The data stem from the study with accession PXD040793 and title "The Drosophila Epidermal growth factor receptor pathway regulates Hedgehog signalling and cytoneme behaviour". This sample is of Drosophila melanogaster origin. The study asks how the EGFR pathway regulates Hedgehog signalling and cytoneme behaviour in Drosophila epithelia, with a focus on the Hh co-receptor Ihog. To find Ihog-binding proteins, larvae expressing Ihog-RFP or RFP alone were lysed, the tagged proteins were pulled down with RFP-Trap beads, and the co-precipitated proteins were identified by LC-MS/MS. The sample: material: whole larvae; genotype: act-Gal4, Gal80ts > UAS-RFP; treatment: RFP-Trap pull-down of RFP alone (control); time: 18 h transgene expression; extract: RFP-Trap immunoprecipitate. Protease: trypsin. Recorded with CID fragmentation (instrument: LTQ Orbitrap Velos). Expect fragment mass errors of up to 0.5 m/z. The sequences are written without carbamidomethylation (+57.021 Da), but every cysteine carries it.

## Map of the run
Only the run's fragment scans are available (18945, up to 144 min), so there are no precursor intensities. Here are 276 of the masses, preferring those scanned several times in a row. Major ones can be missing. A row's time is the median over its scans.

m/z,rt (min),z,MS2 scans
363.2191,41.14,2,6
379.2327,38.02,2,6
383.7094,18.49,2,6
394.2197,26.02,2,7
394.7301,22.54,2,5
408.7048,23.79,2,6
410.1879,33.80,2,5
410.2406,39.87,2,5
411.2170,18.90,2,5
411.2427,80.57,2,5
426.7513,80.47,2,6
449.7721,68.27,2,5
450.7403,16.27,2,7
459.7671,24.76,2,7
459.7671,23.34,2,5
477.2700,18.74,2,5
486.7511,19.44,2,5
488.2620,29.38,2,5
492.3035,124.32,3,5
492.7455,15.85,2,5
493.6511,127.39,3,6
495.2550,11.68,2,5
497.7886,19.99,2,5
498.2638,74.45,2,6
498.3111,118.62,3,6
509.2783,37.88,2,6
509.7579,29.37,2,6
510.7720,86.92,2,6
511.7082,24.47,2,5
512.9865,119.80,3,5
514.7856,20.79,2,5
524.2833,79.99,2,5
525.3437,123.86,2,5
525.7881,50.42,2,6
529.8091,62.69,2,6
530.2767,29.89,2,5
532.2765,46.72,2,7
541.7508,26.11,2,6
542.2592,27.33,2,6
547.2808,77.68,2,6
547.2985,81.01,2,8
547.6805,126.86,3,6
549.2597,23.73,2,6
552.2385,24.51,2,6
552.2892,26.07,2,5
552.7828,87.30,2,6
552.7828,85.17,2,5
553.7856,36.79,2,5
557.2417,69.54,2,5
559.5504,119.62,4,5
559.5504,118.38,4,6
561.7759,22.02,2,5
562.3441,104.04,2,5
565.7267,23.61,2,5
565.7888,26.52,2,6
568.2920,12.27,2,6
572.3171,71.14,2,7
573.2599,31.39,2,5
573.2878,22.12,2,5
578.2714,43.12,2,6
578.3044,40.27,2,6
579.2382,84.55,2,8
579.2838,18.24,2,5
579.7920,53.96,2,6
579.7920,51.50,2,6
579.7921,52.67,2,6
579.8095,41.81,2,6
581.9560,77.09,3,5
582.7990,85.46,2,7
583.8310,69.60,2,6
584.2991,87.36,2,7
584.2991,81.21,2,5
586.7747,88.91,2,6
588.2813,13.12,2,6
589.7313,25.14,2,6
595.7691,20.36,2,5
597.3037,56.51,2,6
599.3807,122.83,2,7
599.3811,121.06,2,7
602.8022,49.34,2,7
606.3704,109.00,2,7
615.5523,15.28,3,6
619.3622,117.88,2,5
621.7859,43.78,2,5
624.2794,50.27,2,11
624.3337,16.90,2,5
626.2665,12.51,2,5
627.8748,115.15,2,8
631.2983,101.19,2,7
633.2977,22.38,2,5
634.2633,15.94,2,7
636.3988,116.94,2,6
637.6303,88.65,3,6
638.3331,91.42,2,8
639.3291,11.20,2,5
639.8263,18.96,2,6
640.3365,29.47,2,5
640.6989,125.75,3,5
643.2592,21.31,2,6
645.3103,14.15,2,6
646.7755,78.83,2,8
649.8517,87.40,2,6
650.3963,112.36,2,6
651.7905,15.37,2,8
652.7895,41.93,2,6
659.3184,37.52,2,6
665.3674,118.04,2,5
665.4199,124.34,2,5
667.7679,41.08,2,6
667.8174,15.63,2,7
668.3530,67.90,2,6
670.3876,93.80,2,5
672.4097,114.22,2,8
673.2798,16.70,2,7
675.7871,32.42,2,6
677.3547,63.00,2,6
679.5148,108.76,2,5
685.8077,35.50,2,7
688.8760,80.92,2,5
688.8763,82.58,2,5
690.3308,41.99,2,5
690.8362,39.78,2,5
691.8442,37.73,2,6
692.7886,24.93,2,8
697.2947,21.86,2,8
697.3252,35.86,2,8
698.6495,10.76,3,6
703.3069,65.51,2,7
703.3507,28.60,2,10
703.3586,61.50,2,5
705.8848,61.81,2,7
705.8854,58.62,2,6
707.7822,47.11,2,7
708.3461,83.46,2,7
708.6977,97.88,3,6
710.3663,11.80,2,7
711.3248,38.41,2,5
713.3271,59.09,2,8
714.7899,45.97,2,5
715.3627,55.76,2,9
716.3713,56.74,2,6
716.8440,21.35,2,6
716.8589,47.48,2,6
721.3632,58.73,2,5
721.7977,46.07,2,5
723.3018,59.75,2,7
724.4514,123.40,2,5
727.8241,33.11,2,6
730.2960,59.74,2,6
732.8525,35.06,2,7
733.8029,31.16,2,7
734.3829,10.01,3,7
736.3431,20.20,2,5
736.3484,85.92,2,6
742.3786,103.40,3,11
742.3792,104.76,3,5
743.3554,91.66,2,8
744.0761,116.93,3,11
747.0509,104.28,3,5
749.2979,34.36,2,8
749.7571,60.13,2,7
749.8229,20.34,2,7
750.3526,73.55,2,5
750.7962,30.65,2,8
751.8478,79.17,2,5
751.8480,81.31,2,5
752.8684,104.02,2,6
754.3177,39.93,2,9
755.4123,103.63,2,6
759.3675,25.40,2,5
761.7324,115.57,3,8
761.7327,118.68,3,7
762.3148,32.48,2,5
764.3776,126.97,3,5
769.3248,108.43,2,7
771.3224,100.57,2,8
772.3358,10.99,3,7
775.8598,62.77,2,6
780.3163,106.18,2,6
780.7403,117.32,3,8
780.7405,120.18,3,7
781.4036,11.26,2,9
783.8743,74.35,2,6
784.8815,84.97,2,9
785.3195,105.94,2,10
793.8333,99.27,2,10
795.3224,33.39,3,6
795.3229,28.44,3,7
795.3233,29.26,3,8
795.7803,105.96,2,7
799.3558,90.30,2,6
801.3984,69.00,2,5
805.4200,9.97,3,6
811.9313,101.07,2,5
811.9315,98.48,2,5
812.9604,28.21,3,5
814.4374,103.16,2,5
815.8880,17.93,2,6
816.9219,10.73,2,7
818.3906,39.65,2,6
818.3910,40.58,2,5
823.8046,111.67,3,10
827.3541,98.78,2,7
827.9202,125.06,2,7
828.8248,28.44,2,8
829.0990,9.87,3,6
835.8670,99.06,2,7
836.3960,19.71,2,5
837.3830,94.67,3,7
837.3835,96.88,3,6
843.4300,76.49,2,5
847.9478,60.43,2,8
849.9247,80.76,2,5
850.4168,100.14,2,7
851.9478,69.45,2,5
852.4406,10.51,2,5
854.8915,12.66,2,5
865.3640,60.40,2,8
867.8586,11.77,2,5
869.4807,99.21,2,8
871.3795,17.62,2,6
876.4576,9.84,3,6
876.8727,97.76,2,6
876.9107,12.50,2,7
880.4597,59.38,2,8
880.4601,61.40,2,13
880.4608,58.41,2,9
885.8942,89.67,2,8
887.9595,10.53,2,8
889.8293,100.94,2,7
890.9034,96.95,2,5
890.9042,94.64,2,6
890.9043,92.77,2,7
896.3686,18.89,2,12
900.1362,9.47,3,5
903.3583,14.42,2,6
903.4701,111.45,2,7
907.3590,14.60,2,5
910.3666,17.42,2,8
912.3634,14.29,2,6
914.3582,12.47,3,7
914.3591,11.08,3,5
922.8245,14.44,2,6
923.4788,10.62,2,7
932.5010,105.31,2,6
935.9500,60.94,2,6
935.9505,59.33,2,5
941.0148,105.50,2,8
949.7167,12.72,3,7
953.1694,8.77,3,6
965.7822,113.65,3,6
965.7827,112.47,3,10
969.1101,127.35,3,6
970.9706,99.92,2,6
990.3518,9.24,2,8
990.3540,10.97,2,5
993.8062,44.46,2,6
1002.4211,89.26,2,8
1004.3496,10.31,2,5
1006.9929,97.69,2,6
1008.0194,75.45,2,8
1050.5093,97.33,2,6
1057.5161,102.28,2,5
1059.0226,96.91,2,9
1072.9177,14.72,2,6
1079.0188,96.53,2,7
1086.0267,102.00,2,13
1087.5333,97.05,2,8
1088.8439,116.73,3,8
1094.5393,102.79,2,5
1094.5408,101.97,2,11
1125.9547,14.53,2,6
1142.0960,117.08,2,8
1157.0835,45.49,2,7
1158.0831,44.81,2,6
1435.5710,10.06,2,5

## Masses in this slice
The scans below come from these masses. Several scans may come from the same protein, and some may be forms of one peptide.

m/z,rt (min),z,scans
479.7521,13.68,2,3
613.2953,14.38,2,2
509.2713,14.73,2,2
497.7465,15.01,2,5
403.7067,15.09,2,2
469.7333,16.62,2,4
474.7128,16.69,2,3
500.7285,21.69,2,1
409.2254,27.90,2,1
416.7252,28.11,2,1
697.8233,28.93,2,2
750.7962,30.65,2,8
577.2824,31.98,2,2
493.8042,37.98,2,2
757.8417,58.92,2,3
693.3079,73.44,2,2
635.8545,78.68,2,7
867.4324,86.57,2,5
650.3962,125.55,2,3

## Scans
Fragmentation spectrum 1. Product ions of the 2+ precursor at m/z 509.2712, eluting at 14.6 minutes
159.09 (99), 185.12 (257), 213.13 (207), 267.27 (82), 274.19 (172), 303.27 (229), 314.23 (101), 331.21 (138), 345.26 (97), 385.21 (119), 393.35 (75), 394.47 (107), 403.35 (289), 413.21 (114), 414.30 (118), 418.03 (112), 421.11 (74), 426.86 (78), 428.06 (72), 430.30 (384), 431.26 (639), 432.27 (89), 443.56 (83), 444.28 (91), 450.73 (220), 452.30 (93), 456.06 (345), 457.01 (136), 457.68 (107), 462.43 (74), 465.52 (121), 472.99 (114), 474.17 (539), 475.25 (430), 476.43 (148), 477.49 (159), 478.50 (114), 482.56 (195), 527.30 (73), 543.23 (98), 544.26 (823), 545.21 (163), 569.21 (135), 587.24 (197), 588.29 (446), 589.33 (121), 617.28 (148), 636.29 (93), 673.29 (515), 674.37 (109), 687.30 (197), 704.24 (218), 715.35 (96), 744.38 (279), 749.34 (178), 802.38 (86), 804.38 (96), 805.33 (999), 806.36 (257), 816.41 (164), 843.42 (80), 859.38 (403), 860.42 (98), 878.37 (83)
Suggested sequence: SSGIELQQR 99%
From: IP03817p (hoe2, Q4V4B8)
Fragment assignments:
544.26  y4
431.26  y3
474.17  b5
673.29  y5
303.27  y2
587.24  b6
545.21  y4 iso1
569.21  b6-H2O
413.21  y3-H2O
674.37  y5 iso1
345.26  b4
715.35  b7
432.27  y3 iso1
843.42  y7 or b8
527.30  y4-NH3

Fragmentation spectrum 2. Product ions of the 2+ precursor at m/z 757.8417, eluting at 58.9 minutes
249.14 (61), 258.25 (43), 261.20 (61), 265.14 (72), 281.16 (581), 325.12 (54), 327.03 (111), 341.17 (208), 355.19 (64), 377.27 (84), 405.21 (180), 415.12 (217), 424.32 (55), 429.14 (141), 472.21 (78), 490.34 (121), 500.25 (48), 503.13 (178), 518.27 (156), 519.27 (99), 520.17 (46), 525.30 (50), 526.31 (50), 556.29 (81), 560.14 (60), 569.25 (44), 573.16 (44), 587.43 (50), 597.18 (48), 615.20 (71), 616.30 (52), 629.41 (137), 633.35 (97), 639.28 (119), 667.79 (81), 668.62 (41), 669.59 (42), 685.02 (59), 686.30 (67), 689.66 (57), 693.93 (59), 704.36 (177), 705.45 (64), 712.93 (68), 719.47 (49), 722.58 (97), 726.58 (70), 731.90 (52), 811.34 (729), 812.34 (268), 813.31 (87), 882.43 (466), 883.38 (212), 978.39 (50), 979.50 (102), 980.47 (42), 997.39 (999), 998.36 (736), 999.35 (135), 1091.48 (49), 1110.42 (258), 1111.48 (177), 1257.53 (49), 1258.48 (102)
Suggested sequence: AGEFIDAGDNTYGGK 99%
From: propanoyl-CoA C-acyltransferase (Dmel\CG17597, Q9VJ44)
Fragment assignments:
997.39  y10
998.36  y10 iso1
811.34  y8
882.43  y9
812.34  y8 iso1
1110.42  y11
883.38  y9 iso1
405.21  b4
1111.48  y11 iso1
704.36  b7
518.27  b5
629.41  y12++
490.34  a5 or y10-H2O++
639.28  y6
979.50  y10-H2O
633.35  b6
722.58  y14++
377.27  a4
615.20  b6-H2O
686.30  b7-H2O
705.45  b7 iso1
261.20  y3
693.93  y13++
424.32  y4
525.30  y5
1091.48  b11
1257.53  y12
500.25  b5-H2O
258.25  b3

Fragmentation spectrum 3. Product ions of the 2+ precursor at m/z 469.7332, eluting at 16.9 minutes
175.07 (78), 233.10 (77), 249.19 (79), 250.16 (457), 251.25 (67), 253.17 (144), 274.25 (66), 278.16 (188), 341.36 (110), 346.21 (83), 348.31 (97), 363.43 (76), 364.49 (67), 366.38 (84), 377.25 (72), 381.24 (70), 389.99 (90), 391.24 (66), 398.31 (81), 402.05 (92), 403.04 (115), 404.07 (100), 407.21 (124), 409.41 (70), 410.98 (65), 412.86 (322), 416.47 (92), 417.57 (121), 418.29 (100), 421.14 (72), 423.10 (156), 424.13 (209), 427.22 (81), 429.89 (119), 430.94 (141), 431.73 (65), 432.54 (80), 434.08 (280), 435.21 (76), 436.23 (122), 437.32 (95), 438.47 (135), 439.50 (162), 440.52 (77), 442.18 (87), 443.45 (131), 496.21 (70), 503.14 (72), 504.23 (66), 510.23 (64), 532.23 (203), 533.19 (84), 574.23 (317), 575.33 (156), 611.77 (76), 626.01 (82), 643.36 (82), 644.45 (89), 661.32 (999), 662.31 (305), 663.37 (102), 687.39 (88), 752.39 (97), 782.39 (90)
Suggested sequence: NYEALNSK 90%
From: Chromodomain-helicase-DNA-binding protein Mi-2 homolog (Mi-2, O97159)
Fragment assignments:
661.32  y6
250.16  a2
412.86  y7++
574.23  b5-NH3
662.31  y6 iso1
532.23  y5
278.16  b2
575.33  b5-NH3 iso1
407.21  b3
348.31  y3
687.39  b6-H2O
533.19  y5 iso1
643.36  y6-H2O

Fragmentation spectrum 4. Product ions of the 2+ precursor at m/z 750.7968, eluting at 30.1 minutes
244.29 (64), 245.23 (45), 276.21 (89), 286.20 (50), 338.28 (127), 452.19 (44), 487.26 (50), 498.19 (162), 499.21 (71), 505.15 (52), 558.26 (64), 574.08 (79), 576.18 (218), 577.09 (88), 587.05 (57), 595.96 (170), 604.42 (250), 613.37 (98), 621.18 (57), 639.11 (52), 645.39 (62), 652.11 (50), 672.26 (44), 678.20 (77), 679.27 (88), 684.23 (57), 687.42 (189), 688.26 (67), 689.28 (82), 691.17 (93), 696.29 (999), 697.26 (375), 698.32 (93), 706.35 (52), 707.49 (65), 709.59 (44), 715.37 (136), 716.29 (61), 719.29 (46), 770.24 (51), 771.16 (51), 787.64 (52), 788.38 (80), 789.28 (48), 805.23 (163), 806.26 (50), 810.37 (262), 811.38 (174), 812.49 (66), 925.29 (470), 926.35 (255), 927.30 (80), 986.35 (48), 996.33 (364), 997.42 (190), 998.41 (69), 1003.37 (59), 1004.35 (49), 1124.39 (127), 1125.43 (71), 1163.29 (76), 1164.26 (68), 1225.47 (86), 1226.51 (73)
Suggested sequence: DCTQADNPTCYR 99%
From: CCHC-type zinc finger nucleic acid binding protein (CNBP, Q8T8R1)
Fragment assignments:
696.29  y5
925.29  y7
697.26  y5 iso1
996.33  y8
810.37  y6
926.35  y7 iso1
604.42  y10-H2O++
576.18  b5
997.42  y8 iso1
811.38  y6 iso1
805.23  b7
498.19  y3
1124.39  y9
338.28  y2
613.37  y10++
691.17  b6
276.21  b2
679.27  y5-NH3
577.09  b5 iso1
1225.47  y10
678.20  y5-H2O
1163.29  b10
1226.51  y10 iso1
499.21  y3 iso1
1125.43  y9 iso1
1164.26  b10 iso1
558.26  b5-H2O
1003.37  b9
505.15  b4
806.26  b7 iso1
487.26  b4-H2O
986.35  b9-NH3

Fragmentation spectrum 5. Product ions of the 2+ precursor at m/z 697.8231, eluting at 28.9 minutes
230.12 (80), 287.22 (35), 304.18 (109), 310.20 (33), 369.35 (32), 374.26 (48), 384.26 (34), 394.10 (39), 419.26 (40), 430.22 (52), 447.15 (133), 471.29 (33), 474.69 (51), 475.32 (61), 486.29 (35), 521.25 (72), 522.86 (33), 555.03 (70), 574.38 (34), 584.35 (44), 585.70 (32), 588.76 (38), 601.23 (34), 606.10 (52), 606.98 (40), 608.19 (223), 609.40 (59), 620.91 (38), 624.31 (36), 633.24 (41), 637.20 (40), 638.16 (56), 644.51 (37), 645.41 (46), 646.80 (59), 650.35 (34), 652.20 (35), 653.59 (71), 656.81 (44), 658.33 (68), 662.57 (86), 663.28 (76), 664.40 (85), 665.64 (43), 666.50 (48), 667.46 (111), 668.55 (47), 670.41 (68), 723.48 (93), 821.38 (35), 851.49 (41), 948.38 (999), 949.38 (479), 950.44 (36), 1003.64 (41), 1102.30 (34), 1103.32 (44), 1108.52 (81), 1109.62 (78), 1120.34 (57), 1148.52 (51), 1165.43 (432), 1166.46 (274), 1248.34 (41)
Suggested sequence: TQGCPQDSFVQK 99%
From: MIP26751p (E0R971)
Fragment assignments:
948.38  y8
949.38  y8 iso1
1165.43  y10
1166.46  y10 iso1
608.19  y5
447.15  b4
723.48  y6
1108.52  y9
230.12  b2
521.25  y4
1120.34  b10
430.22  b4-NH3
1148.52  y10-NH3
374.26  y3
1103.32  b10-NH3
1248.34  b11
851.49  y7
419.26  a4
287.22  b3
1102.30  b10-H2O

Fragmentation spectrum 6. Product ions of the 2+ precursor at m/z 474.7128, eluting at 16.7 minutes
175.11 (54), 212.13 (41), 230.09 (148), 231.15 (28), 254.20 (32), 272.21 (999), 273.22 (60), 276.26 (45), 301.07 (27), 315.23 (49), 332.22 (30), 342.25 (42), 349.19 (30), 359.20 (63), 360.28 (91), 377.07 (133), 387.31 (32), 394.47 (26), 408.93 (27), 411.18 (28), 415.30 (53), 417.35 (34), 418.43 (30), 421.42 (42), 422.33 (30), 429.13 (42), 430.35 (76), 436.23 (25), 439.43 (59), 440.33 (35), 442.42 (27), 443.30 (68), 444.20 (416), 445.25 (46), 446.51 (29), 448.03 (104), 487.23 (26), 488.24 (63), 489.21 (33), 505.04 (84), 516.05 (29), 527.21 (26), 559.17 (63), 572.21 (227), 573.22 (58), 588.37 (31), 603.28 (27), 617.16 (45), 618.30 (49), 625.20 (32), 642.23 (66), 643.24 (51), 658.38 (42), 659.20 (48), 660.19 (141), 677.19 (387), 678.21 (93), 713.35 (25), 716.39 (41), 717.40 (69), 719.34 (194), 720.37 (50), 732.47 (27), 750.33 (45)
Suggested sequence: DNFQGDPR 99%
From: MIP26751p (E0R971)
Fragment assignments:
272.21  y2
444.20  y4
677.19  b6
572.21  y5
719.34  y6
230.09  b2
660.19  b6-NH3
377.07  b3
678.21  b6 iso1
360.28  y6++
505.04  b4
488.24  b4-NH3
359.20  b3-H2O
573.22  y5 iso1
175.11  y1
720.37  y6 iso1
659.20  b6-H2O
445.25  y4 iso1
212.13  b2-H2O
387.31  y3
349.19  a3
487.23  b4-H2O

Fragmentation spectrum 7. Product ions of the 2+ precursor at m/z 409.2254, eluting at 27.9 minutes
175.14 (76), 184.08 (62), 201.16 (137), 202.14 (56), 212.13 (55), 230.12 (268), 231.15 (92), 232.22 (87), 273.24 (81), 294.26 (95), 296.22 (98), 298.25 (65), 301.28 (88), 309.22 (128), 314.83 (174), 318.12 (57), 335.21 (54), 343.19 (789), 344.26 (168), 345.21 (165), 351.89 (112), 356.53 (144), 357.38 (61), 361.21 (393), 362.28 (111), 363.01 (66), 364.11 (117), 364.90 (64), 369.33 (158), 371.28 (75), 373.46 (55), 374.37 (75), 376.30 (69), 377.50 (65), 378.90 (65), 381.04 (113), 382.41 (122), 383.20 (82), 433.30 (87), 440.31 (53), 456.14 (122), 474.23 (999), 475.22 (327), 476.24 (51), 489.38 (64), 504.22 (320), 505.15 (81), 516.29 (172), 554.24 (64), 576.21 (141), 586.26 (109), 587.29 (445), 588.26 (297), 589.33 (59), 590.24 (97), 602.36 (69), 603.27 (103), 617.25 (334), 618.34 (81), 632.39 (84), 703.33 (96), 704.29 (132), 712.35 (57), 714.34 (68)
Suggested sequence: QTLNDVK 70%
From: Tryptophan--tRNA ligase, mitochondrial (TrpRS-m, Q9VVL8), if the peptide is right
Fragment assignments:
343.19  b3
361.21  y3
475.22  y4
230.12  b2
362.28  y3 iso1
554.24  b5-H2O
212.13  b2-H2O
476.24  y4 iso1

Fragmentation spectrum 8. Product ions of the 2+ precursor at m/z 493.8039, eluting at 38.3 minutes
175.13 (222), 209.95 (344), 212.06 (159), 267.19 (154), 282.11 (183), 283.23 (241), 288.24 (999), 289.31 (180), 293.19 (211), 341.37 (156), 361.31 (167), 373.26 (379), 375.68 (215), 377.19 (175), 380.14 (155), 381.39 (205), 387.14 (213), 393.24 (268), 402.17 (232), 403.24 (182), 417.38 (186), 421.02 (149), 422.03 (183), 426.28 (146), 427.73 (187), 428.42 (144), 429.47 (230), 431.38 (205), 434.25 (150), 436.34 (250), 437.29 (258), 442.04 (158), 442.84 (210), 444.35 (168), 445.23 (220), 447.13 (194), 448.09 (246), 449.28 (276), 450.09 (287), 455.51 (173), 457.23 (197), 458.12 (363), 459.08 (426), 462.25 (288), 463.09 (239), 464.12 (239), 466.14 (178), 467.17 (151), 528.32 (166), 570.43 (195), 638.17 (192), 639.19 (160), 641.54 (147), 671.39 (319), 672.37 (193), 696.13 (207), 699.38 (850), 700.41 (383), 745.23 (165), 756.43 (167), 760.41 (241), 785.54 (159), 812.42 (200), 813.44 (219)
Suggested sequence: IQVTEKLR 45%
From: Exocyst complex component 1 (Sec3, Q9VVG4), if the peptide is right
Fragment assignments:
288.24  y2
699.38  b6
700.41  b6 iso1
373.26  y6++
175.13  y1
812.42  b7
341.37  b3

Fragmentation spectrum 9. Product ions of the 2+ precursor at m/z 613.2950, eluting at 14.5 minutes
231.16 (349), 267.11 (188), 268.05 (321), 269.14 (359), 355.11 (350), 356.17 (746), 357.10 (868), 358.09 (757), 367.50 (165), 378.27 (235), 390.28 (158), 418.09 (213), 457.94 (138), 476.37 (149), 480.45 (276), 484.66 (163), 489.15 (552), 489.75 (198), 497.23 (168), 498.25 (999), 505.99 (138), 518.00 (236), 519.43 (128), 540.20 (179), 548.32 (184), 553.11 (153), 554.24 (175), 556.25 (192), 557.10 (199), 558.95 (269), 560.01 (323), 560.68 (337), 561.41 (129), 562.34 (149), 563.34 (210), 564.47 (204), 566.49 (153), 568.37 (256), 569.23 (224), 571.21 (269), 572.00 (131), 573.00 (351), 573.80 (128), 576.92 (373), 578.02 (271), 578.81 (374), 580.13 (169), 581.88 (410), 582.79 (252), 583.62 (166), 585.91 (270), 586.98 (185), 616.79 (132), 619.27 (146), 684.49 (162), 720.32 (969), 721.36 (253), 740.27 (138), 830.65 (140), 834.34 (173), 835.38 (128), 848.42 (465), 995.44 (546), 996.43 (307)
Suggested sequence: TEFQTTQQSR 99%
From: Moesin/ezrin/radixin homolog 1 (yrt, Q9VFU8)
Fragment assignments:
498.25  y8++
720.32  y6
489.15  b4-NH3
995.44  y8
848.42  y7
231.16  b2
996.43  y8 iso1
721.36  y6 iso1
378.27  b3
390.28  y3
619.27  y5

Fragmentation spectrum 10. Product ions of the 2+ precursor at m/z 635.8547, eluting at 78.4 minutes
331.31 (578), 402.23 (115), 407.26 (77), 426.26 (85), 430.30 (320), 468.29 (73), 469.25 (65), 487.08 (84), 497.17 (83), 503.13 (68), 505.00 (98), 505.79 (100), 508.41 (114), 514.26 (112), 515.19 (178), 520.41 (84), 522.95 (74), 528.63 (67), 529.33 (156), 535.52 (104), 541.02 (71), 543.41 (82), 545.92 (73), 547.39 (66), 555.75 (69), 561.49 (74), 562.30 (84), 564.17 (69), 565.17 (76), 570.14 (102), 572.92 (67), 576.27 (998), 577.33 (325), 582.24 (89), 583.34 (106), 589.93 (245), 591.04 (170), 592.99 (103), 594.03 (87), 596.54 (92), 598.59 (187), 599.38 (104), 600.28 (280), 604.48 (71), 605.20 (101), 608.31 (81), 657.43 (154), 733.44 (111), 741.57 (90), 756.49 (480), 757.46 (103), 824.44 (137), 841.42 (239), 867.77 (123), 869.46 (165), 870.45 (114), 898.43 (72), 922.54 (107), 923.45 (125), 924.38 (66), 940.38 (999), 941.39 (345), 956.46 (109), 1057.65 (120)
Suggested sequence: SGDAAIVNLVPSK 90%
From: Elongation factor 1-alpha 1 (eEF1alpha1, P08736)
Fragment assignments:
940.38  y9 or b10
331.31  y3
756.49  y7
430.30  y4
841.42  b9
515.19  b6
869.46  y8
657.43  y6
824.44  b9-NH3
923.45  b10-NH3 or y9-NH3
402.23  b5
870.45  y8 iso1
922.54  b10-H2O or y9-H2O
757.46  y7 iso1
497.17  b6-H2O
543.41  y5
564.17  y11++

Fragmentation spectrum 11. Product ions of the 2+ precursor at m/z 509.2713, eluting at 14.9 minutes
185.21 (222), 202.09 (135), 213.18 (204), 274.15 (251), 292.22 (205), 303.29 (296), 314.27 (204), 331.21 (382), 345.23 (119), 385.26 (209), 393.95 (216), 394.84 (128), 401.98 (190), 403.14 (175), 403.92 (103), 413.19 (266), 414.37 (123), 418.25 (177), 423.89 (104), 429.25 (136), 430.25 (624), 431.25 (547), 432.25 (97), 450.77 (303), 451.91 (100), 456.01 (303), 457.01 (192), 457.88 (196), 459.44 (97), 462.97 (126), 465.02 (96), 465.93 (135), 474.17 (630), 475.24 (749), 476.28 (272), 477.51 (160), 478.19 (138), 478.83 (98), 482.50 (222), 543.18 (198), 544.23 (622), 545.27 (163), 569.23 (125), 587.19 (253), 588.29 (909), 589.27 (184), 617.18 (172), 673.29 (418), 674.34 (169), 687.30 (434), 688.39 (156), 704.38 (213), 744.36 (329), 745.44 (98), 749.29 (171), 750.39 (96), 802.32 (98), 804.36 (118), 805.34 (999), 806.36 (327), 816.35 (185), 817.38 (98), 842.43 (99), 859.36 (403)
The same precursor as scan 1 and at about the same time. Recurring here: that scan's b5, b6, y4 and y5.
Suggested sequence: SSGIELQQR 99%
From: IP03817p (hoe2, Q4V4B8)
Fragment assignments:
474.17  b5
544.23  y4
673.29  y5
587.19  b6
674.34  y5 iso1
545.27  y4 iso1
465.93  y8++
569.23  b6-H2O

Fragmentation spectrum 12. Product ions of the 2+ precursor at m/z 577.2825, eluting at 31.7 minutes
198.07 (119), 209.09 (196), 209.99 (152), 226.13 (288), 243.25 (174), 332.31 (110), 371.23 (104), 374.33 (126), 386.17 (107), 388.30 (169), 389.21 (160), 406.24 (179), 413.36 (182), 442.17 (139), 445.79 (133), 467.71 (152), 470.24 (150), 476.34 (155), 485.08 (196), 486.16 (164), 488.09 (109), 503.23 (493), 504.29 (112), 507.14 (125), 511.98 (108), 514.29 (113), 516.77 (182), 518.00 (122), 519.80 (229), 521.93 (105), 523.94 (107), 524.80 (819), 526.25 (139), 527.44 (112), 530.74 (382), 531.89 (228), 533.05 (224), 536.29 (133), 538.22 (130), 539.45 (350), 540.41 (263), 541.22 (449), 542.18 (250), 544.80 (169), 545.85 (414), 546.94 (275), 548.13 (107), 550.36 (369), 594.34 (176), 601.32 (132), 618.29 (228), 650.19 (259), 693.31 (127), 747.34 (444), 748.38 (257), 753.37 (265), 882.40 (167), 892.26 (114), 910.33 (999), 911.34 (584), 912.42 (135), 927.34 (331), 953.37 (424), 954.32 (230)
Suggested sequence: NKYEDEINK with an M+1 precursor 90%
From: Keratin, type II cytoskeletal 1 (KRT1, P04264, Homo sapiens) (or a close relative), a common contaminant
Fragment assignments:
910.33  y7
911.34  y7 iso1
503.23  y4
747.34  y6
226.13  b2-NH3
650.19  b5
748.38  y6 iso1
519.80  y8++
618.29  y5
406.24  b3
374.33  y3 or y6++
892.26  b7
504.29  y4 iso1

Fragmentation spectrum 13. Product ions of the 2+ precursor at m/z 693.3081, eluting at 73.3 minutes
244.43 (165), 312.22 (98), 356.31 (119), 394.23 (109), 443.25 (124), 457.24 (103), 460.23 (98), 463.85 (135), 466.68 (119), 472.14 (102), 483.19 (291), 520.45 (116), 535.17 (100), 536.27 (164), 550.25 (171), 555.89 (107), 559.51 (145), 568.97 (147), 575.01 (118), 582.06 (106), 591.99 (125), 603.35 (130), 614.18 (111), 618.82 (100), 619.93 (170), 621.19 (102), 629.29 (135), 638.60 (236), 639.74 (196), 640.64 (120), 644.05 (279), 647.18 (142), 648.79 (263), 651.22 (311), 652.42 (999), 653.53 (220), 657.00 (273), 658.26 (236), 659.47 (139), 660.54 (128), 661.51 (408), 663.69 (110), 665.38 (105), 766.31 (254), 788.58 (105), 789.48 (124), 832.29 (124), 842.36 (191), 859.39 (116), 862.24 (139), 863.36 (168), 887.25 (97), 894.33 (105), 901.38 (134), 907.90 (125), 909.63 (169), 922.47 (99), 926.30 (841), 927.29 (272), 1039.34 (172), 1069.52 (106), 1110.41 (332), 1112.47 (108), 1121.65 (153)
Suggested sequence: QFAICDDELM(+15.99)K 99%
From: LD45195p (Non2, Q9VZY0)
Fragment assignments:
926.30  y7
1110.41  y9
651.22  y5
927.29  y7 iso1
766.31  y6
1039.34  y8
536.27  y4
629.29  y10++
463.85  y7++
832.29  b7-H2O
443.25  b4-NH3
555.89  y9++
460.23  b4

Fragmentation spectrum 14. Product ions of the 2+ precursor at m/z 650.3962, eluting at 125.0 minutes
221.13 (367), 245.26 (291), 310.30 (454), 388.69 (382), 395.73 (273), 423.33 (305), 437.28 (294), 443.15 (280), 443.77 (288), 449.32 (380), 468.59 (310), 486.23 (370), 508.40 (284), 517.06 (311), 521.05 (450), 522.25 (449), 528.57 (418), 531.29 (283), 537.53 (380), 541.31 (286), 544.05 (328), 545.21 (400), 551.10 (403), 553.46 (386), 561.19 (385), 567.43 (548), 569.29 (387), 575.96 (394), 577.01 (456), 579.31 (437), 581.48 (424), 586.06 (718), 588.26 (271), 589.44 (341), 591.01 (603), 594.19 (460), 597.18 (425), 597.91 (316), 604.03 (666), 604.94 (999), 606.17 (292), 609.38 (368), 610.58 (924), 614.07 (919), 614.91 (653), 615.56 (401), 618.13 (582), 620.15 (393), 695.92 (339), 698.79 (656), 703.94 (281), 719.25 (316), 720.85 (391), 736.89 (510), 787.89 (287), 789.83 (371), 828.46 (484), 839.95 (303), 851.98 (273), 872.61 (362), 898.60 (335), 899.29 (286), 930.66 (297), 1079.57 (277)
Suggested sequence: no peptide assigned

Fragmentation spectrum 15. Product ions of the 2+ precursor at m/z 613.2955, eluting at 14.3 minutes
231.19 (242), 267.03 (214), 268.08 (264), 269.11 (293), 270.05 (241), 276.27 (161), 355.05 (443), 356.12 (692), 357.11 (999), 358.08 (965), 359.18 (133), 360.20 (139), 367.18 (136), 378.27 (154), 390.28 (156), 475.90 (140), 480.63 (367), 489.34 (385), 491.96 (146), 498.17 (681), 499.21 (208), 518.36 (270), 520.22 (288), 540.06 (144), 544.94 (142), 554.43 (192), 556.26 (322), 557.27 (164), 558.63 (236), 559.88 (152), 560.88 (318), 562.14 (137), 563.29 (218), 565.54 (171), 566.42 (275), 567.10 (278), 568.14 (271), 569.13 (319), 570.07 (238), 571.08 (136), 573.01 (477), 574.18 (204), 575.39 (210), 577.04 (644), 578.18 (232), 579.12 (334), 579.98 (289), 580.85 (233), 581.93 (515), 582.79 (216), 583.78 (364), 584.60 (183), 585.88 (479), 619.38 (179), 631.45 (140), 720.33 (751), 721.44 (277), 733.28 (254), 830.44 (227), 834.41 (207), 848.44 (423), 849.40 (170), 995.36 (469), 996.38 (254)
The same precursor as scan 9 and at about the same time. Recurring here: that scan's b2, b3, y3, y5, y6, y7, y8 and y8++.
Suggested sequence: TEFQTTQQSR 99%
From: Moesin/ezrin/radixin homolog 1 (yrt, Q9VFU8)
Fragment assignments:
720.33  y6
498.17  y8++
995.36  y8
848.44  y7
721.44  y6 iso1
518.36  y4
996.38  y8 iso1
231.19  b2
830.44  y7-H2O
619.38  y5
849.40  y7 iso1
390.28  y3
378.27  b3
360.20  b3-H2O

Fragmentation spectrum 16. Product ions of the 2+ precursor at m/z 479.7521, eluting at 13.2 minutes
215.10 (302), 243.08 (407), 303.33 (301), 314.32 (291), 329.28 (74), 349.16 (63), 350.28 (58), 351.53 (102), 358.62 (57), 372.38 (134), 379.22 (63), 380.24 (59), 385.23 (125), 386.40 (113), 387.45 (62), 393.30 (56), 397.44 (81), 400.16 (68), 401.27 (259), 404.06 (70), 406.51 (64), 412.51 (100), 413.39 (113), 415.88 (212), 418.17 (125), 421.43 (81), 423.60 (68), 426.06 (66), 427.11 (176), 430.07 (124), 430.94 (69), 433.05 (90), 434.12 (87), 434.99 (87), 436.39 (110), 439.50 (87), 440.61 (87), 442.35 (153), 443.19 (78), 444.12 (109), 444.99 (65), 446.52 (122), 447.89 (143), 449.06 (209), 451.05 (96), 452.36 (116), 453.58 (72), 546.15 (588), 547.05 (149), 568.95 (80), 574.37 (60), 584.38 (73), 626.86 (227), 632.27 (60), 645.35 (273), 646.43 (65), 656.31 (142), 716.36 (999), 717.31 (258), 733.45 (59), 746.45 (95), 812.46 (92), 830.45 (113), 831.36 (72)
Suggested sequence: LEAVQDQR 99%
From: Exocyst complex component 1 (Sec3, Q9VVG4)
Fragment assignments:
716.36  y6
546.15  y4
243.08  b2
215.10  a2
303.33  y2
645.35  y5
717.31  y6 iso1
547.05  y4 iso1
656.31  b6
385.23  a4
418.17  y3
400.16  y3-H2O
646.43  y5 iso1

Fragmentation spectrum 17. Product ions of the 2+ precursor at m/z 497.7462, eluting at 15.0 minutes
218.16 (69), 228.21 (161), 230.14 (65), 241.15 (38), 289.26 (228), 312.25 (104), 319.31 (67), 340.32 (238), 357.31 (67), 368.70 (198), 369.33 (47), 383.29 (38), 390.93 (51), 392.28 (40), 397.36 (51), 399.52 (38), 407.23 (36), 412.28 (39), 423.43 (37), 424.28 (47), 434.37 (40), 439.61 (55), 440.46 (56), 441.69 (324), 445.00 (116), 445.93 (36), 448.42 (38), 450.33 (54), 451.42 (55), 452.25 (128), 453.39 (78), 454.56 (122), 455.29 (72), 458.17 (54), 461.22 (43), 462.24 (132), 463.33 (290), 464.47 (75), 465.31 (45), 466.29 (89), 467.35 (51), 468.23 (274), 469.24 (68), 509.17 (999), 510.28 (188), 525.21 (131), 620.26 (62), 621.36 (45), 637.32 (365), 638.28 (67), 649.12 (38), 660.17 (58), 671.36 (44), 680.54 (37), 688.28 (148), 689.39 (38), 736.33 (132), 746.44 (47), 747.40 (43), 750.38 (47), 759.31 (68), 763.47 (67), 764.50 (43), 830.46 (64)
Suggested sequence: EEVQGYAAK 99%
From: AP-2 complex subunit alpha (AP-2alpha, P91926)
Fragment assignments:
509.17  y5
637.32  y6
468.23  b4-H2O
289.26  y3
368.70  y7++
510.28  y5 iso1
688.28  b6-H2O
736.33  y7
525.21  b5-H2O
452.25  y4
218.16  y2
759.31  b7-H2O
638.28  y6 iso1
830.46  b8-H2O
620.26  y6-NH3
458.17  a4
241.15  b2-H2O
689.39  b6-H2O iso1

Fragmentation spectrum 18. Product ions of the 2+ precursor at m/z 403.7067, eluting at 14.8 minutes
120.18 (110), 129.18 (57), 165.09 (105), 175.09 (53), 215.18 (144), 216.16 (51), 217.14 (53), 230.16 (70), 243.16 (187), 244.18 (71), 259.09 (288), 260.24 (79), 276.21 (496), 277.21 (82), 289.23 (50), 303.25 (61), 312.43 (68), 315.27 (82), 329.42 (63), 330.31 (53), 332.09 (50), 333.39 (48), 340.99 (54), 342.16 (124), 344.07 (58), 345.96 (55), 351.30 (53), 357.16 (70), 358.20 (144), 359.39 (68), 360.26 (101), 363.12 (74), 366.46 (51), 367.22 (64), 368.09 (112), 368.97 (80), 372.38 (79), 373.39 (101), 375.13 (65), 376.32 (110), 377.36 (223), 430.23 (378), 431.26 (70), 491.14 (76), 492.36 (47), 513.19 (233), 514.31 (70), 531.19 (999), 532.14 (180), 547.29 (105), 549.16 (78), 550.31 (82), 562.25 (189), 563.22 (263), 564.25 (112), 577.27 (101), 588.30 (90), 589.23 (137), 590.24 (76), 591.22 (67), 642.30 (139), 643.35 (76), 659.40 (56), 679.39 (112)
Suggested sequence: FQTPADK 70%
From: Large ribosomal subunit protein uL3 (RpL3, O16797), if the peptide is right
Fragment assignments:
531.19  y5
276.21  b2
430.23  y4
259.09  b2-NH3
377.36  b3
532.14  y5 iso1
642.30  b6-H2O or y6-NH3
360.26  b3-NH3
315.27  y3-H2O
431.26  y4 iso1
129.18  y1-H2O
659.40  y6
333.39  y3

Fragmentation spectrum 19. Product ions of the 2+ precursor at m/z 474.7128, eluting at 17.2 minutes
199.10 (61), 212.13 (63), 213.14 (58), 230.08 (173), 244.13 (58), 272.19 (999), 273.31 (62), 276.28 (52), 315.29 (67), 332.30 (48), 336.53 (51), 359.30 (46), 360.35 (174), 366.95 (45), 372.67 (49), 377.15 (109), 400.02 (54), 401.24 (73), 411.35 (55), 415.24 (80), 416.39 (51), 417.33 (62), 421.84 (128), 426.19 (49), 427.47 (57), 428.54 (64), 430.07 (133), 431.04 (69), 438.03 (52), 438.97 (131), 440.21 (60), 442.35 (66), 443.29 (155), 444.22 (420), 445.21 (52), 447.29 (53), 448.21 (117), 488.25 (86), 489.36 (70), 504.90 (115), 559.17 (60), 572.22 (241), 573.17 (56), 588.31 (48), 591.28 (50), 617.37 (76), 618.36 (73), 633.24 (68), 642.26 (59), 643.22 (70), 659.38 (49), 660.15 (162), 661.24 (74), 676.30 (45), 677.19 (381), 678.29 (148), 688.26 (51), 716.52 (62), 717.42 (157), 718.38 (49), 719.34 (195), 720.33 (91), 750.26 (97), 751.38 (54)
The same precursor as scan 6. Recurring here: scan 6's b2, b3, b6, y2, y4, y5, y6 and y6++.
Suggested sequence: DNFQGDPR 99%
From: MIP26751p (E0R971)
Fragment assignments:
272.19  y2
444.22  y4
677.19  b6
572.22  y5
719.34  y6
360.35  y6++
230.08  b2
660.15  b6-NH3
678.29  b6 iso1
377.15  b3
720.33  y6 iso1
488.25  b4-NH3
661.24  b6-NH3 iso1
212.13  b2-H2O
573.17  y5 iso1
445.21  y4 iso1
426.19  y4-H2O

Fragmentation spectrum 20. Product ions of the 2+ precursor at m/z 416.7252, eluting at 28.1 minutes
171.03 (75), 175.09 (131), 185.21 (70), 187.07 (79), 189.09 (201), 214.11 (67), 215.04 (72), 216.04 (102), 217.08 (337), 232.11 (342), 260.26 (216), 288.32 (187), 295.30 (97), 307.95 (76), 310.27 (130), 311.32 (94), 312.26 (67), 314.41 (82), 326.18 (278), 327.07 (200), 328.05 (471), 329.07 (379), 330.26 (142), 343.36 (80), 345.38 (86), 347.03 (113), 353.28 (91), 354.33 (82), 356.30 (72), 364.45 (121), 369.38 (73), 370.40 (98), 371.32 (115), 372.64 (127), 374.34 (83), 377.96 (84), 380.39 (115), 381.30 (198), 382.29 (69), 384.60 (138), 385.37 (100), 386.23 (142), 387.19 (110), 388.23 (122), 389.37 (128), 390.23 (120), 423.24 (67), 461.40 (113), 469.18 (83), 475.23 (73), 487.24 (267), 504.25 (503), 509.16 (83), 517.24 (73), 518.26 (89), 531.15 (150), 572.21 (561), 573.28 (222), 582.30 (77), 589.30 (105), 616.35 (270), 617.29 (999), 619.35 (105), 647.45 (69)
Suggested sequence: NTLDELK 90%
From: IP03817p (hoe2, Q4V4B8)
Fragment assignments:
617.29  y5
504.25  y4
260.26  y2
389.37  y3
216.04  b2

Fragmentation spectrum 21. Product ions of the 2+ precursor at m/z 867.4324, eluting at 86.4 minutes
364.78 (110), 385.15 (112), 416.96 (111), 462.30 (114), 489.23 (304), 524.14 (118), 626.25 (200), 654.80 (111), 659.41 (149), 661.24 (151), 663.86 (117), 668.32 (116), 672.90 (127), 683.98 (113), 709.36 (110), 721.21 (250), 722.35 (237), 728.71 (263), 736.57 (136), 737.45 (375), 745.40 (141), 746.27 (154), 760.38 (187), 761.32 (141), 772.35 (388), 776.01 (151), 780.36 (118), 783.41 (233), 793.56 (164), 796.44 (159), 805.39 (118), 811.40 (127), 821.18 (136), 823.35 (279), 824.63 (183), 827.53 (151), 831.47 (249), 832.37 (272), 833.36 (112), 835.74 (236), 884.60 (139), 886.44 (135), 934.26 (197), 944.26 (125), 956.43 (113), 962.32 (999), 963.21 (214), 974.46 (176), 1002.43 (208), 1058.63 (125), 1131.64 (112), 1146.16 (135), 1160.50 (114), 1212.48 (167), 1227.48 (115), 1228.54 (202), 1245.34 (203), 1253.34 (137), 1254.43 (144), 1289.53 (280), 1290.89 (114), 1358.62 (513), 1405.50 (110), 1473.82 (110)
Suggested sequence: TTLENGGVTTTGILDQN 99%
From: Very long-chain specific acyl-CoA dehydrogenase, mitochondrial (CG7461-RB, C9QPI7)
Fragment assignments:
962.32  y9
1358.62  b14
772.35  b8
489.23  y4
1289.53  y13
963.21  y9 iso1
1228.54  b13-NH3
760.38  y7
974.46  b10
659.41  y6
1227.48  b13-H2O
956.43  b10-H2O
1473.82  b15

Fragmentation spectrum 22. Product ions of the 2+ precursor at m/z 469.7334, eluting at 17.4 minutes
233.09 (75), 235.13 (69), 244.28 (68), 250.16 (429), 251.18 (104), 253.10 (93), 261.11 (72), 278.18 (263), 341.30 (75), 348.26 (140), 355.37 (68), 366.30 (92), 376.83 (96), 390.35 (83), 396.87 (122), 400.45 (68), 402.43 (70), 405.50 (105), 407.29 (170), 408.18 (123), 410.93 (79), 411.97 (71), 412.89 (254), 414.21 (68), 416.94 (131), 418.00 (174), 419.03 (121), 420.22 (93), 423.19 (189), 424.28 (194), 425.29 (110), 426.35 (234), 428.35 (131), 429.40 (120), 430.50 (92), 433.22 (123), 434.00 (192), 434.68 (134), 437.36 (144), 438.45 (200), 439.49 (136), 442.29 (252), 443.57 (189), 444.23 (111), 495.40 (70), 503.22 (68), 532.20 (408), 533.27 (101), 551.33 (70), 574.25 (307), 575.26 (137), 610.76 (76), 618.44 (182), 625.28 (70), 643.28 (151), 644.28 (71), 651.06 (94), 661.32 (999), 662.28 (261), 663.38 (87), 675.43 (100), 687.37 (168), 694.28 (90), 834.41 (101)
The same precursor as scan 3. Recurring here: scan 3's b2, b3, y3, y5, y6 and y7++.
Suggested sequence: NYEALNSK 95%
From: Chromodomain-helicase-DNA-binding protein Mi-2 homolog (Mi-2, O97159)
Fragment assignments:
661.32  y6
250.16  a2
532.20  y5
574.25  b5-NH3
278.18  b2
662.28  y6 iso1
412.89  y7++
407.29  b3
687.37  b6-H2O
348.26  y3
575.26  b5-NH3 iso1
533.27  y5 iso1
261.11  b2-NH3

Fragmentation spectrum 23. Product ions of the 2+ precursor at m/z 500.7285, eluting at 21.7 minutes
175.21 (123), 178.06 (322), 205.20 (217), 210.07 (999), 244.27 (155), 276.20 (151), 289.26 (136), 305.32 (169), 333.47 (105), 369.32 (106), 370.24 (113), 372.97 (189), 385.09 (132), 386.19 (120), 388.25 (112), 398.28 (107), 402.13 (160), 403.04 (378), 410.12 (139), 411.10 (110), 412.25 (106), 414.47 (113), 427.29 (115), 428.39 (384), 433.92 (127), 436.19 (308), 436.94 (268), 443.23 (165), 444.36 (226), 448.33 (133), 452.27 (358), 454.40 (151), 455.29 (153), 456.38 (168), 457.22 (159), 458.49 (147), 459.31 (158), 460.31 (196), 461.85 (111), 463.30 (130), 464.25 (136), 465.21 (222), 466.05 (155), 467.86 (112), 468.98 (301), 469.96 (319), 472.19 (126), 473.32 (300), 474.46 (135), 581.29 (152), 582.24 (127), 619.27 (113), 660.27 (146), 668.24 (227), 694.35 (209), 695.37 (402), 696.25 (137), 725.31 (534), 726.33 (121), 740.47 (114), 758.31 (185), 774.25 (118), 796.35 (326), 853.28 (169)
Suggested sequence: FGAGSEYNR 99%
From: General transcription factor IIF subunit 1 (TfIIFalpha, Q05913)
Fragment assignments:
725.31  y6
452.27  y3
796.35  y7
668.24  y5
205.20  b2
694.35  b7-H2O
853.28  y8
402.13  b5-H2O
581.29  y4
276.20  b3
289.26  y2
175.21  y1
726.33  y6 iso1
427.29  y8++

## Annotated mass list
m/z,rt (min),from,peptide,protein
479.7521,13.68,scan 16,LEAVQDQR,Sec3
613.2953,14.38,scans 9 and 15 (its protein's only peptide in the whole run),TEFQTTQQSR,yrt (rests on one peptide)
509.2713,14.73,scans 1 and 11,SSGIELQQR,hoe2
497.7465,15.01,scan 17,EEVQGYAAK,AP-2alpha
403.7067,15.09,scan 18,FQTPADK (uncertain),"RpL3, if the peptide is right"
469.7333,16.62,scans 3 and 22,NYEALNSK,Mi-2
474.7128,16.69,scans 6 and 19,DNFQGDPR,MIP26751p (E0R971)
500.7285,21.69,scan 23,FGAGSEYNR,TfIIFalpha
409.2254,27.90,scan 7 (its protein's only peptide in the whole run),QTLNDVK (uncertain),"TrpRS-m, if the peptide is right (rests on one peptide)"
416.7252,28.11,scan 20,NTLDELK,hoe2
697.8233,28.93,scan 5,TQGCPQDSFVQK,MIP26751p (E0R971)
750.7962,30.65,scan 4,DCTQADNPTCYR,CNBP
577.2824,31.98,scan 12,NKYEDEINK with an M+1 precursor,"KRT1 of Homo sapiens (or a close relative), a contaminant"
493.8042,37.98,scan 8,IQVTEKLR (only a guess),"Sec3, if the peptide is right"
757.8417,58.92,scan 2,AGEFIDAGDNTYGGK,propanoyl-CoA C-acyltransferase (Q9VJ44)
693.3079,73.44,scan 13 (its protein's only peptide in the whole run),QFAICDDELM(+15.99)K,Non2 (rests on one peptide)
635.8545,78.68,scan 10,SGDAAIVNLVPSK,eEF1alpha1
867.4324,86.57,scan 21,TTLENGGVTTTGILDQN,"Very long-chain specific acyl-CoA dehydrogenase, mitochondrial (C9QPI7)"
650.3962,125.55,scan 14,"probably an ethoxylated polymer, in a series 44.026 Da apart in neutral mass",-

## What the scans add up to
- Scans 1, 11 and 20: 2 peptides of IP03817p (hoe2, Q4V4B8). These scans cover residues 56-64 and 650-656 of its 882 residues.
- Scans 5, 6 and 19: 2 peptides of MIP26751p (E0R971). These scans cover residues 111-118 and 126-137 of its 256 residues.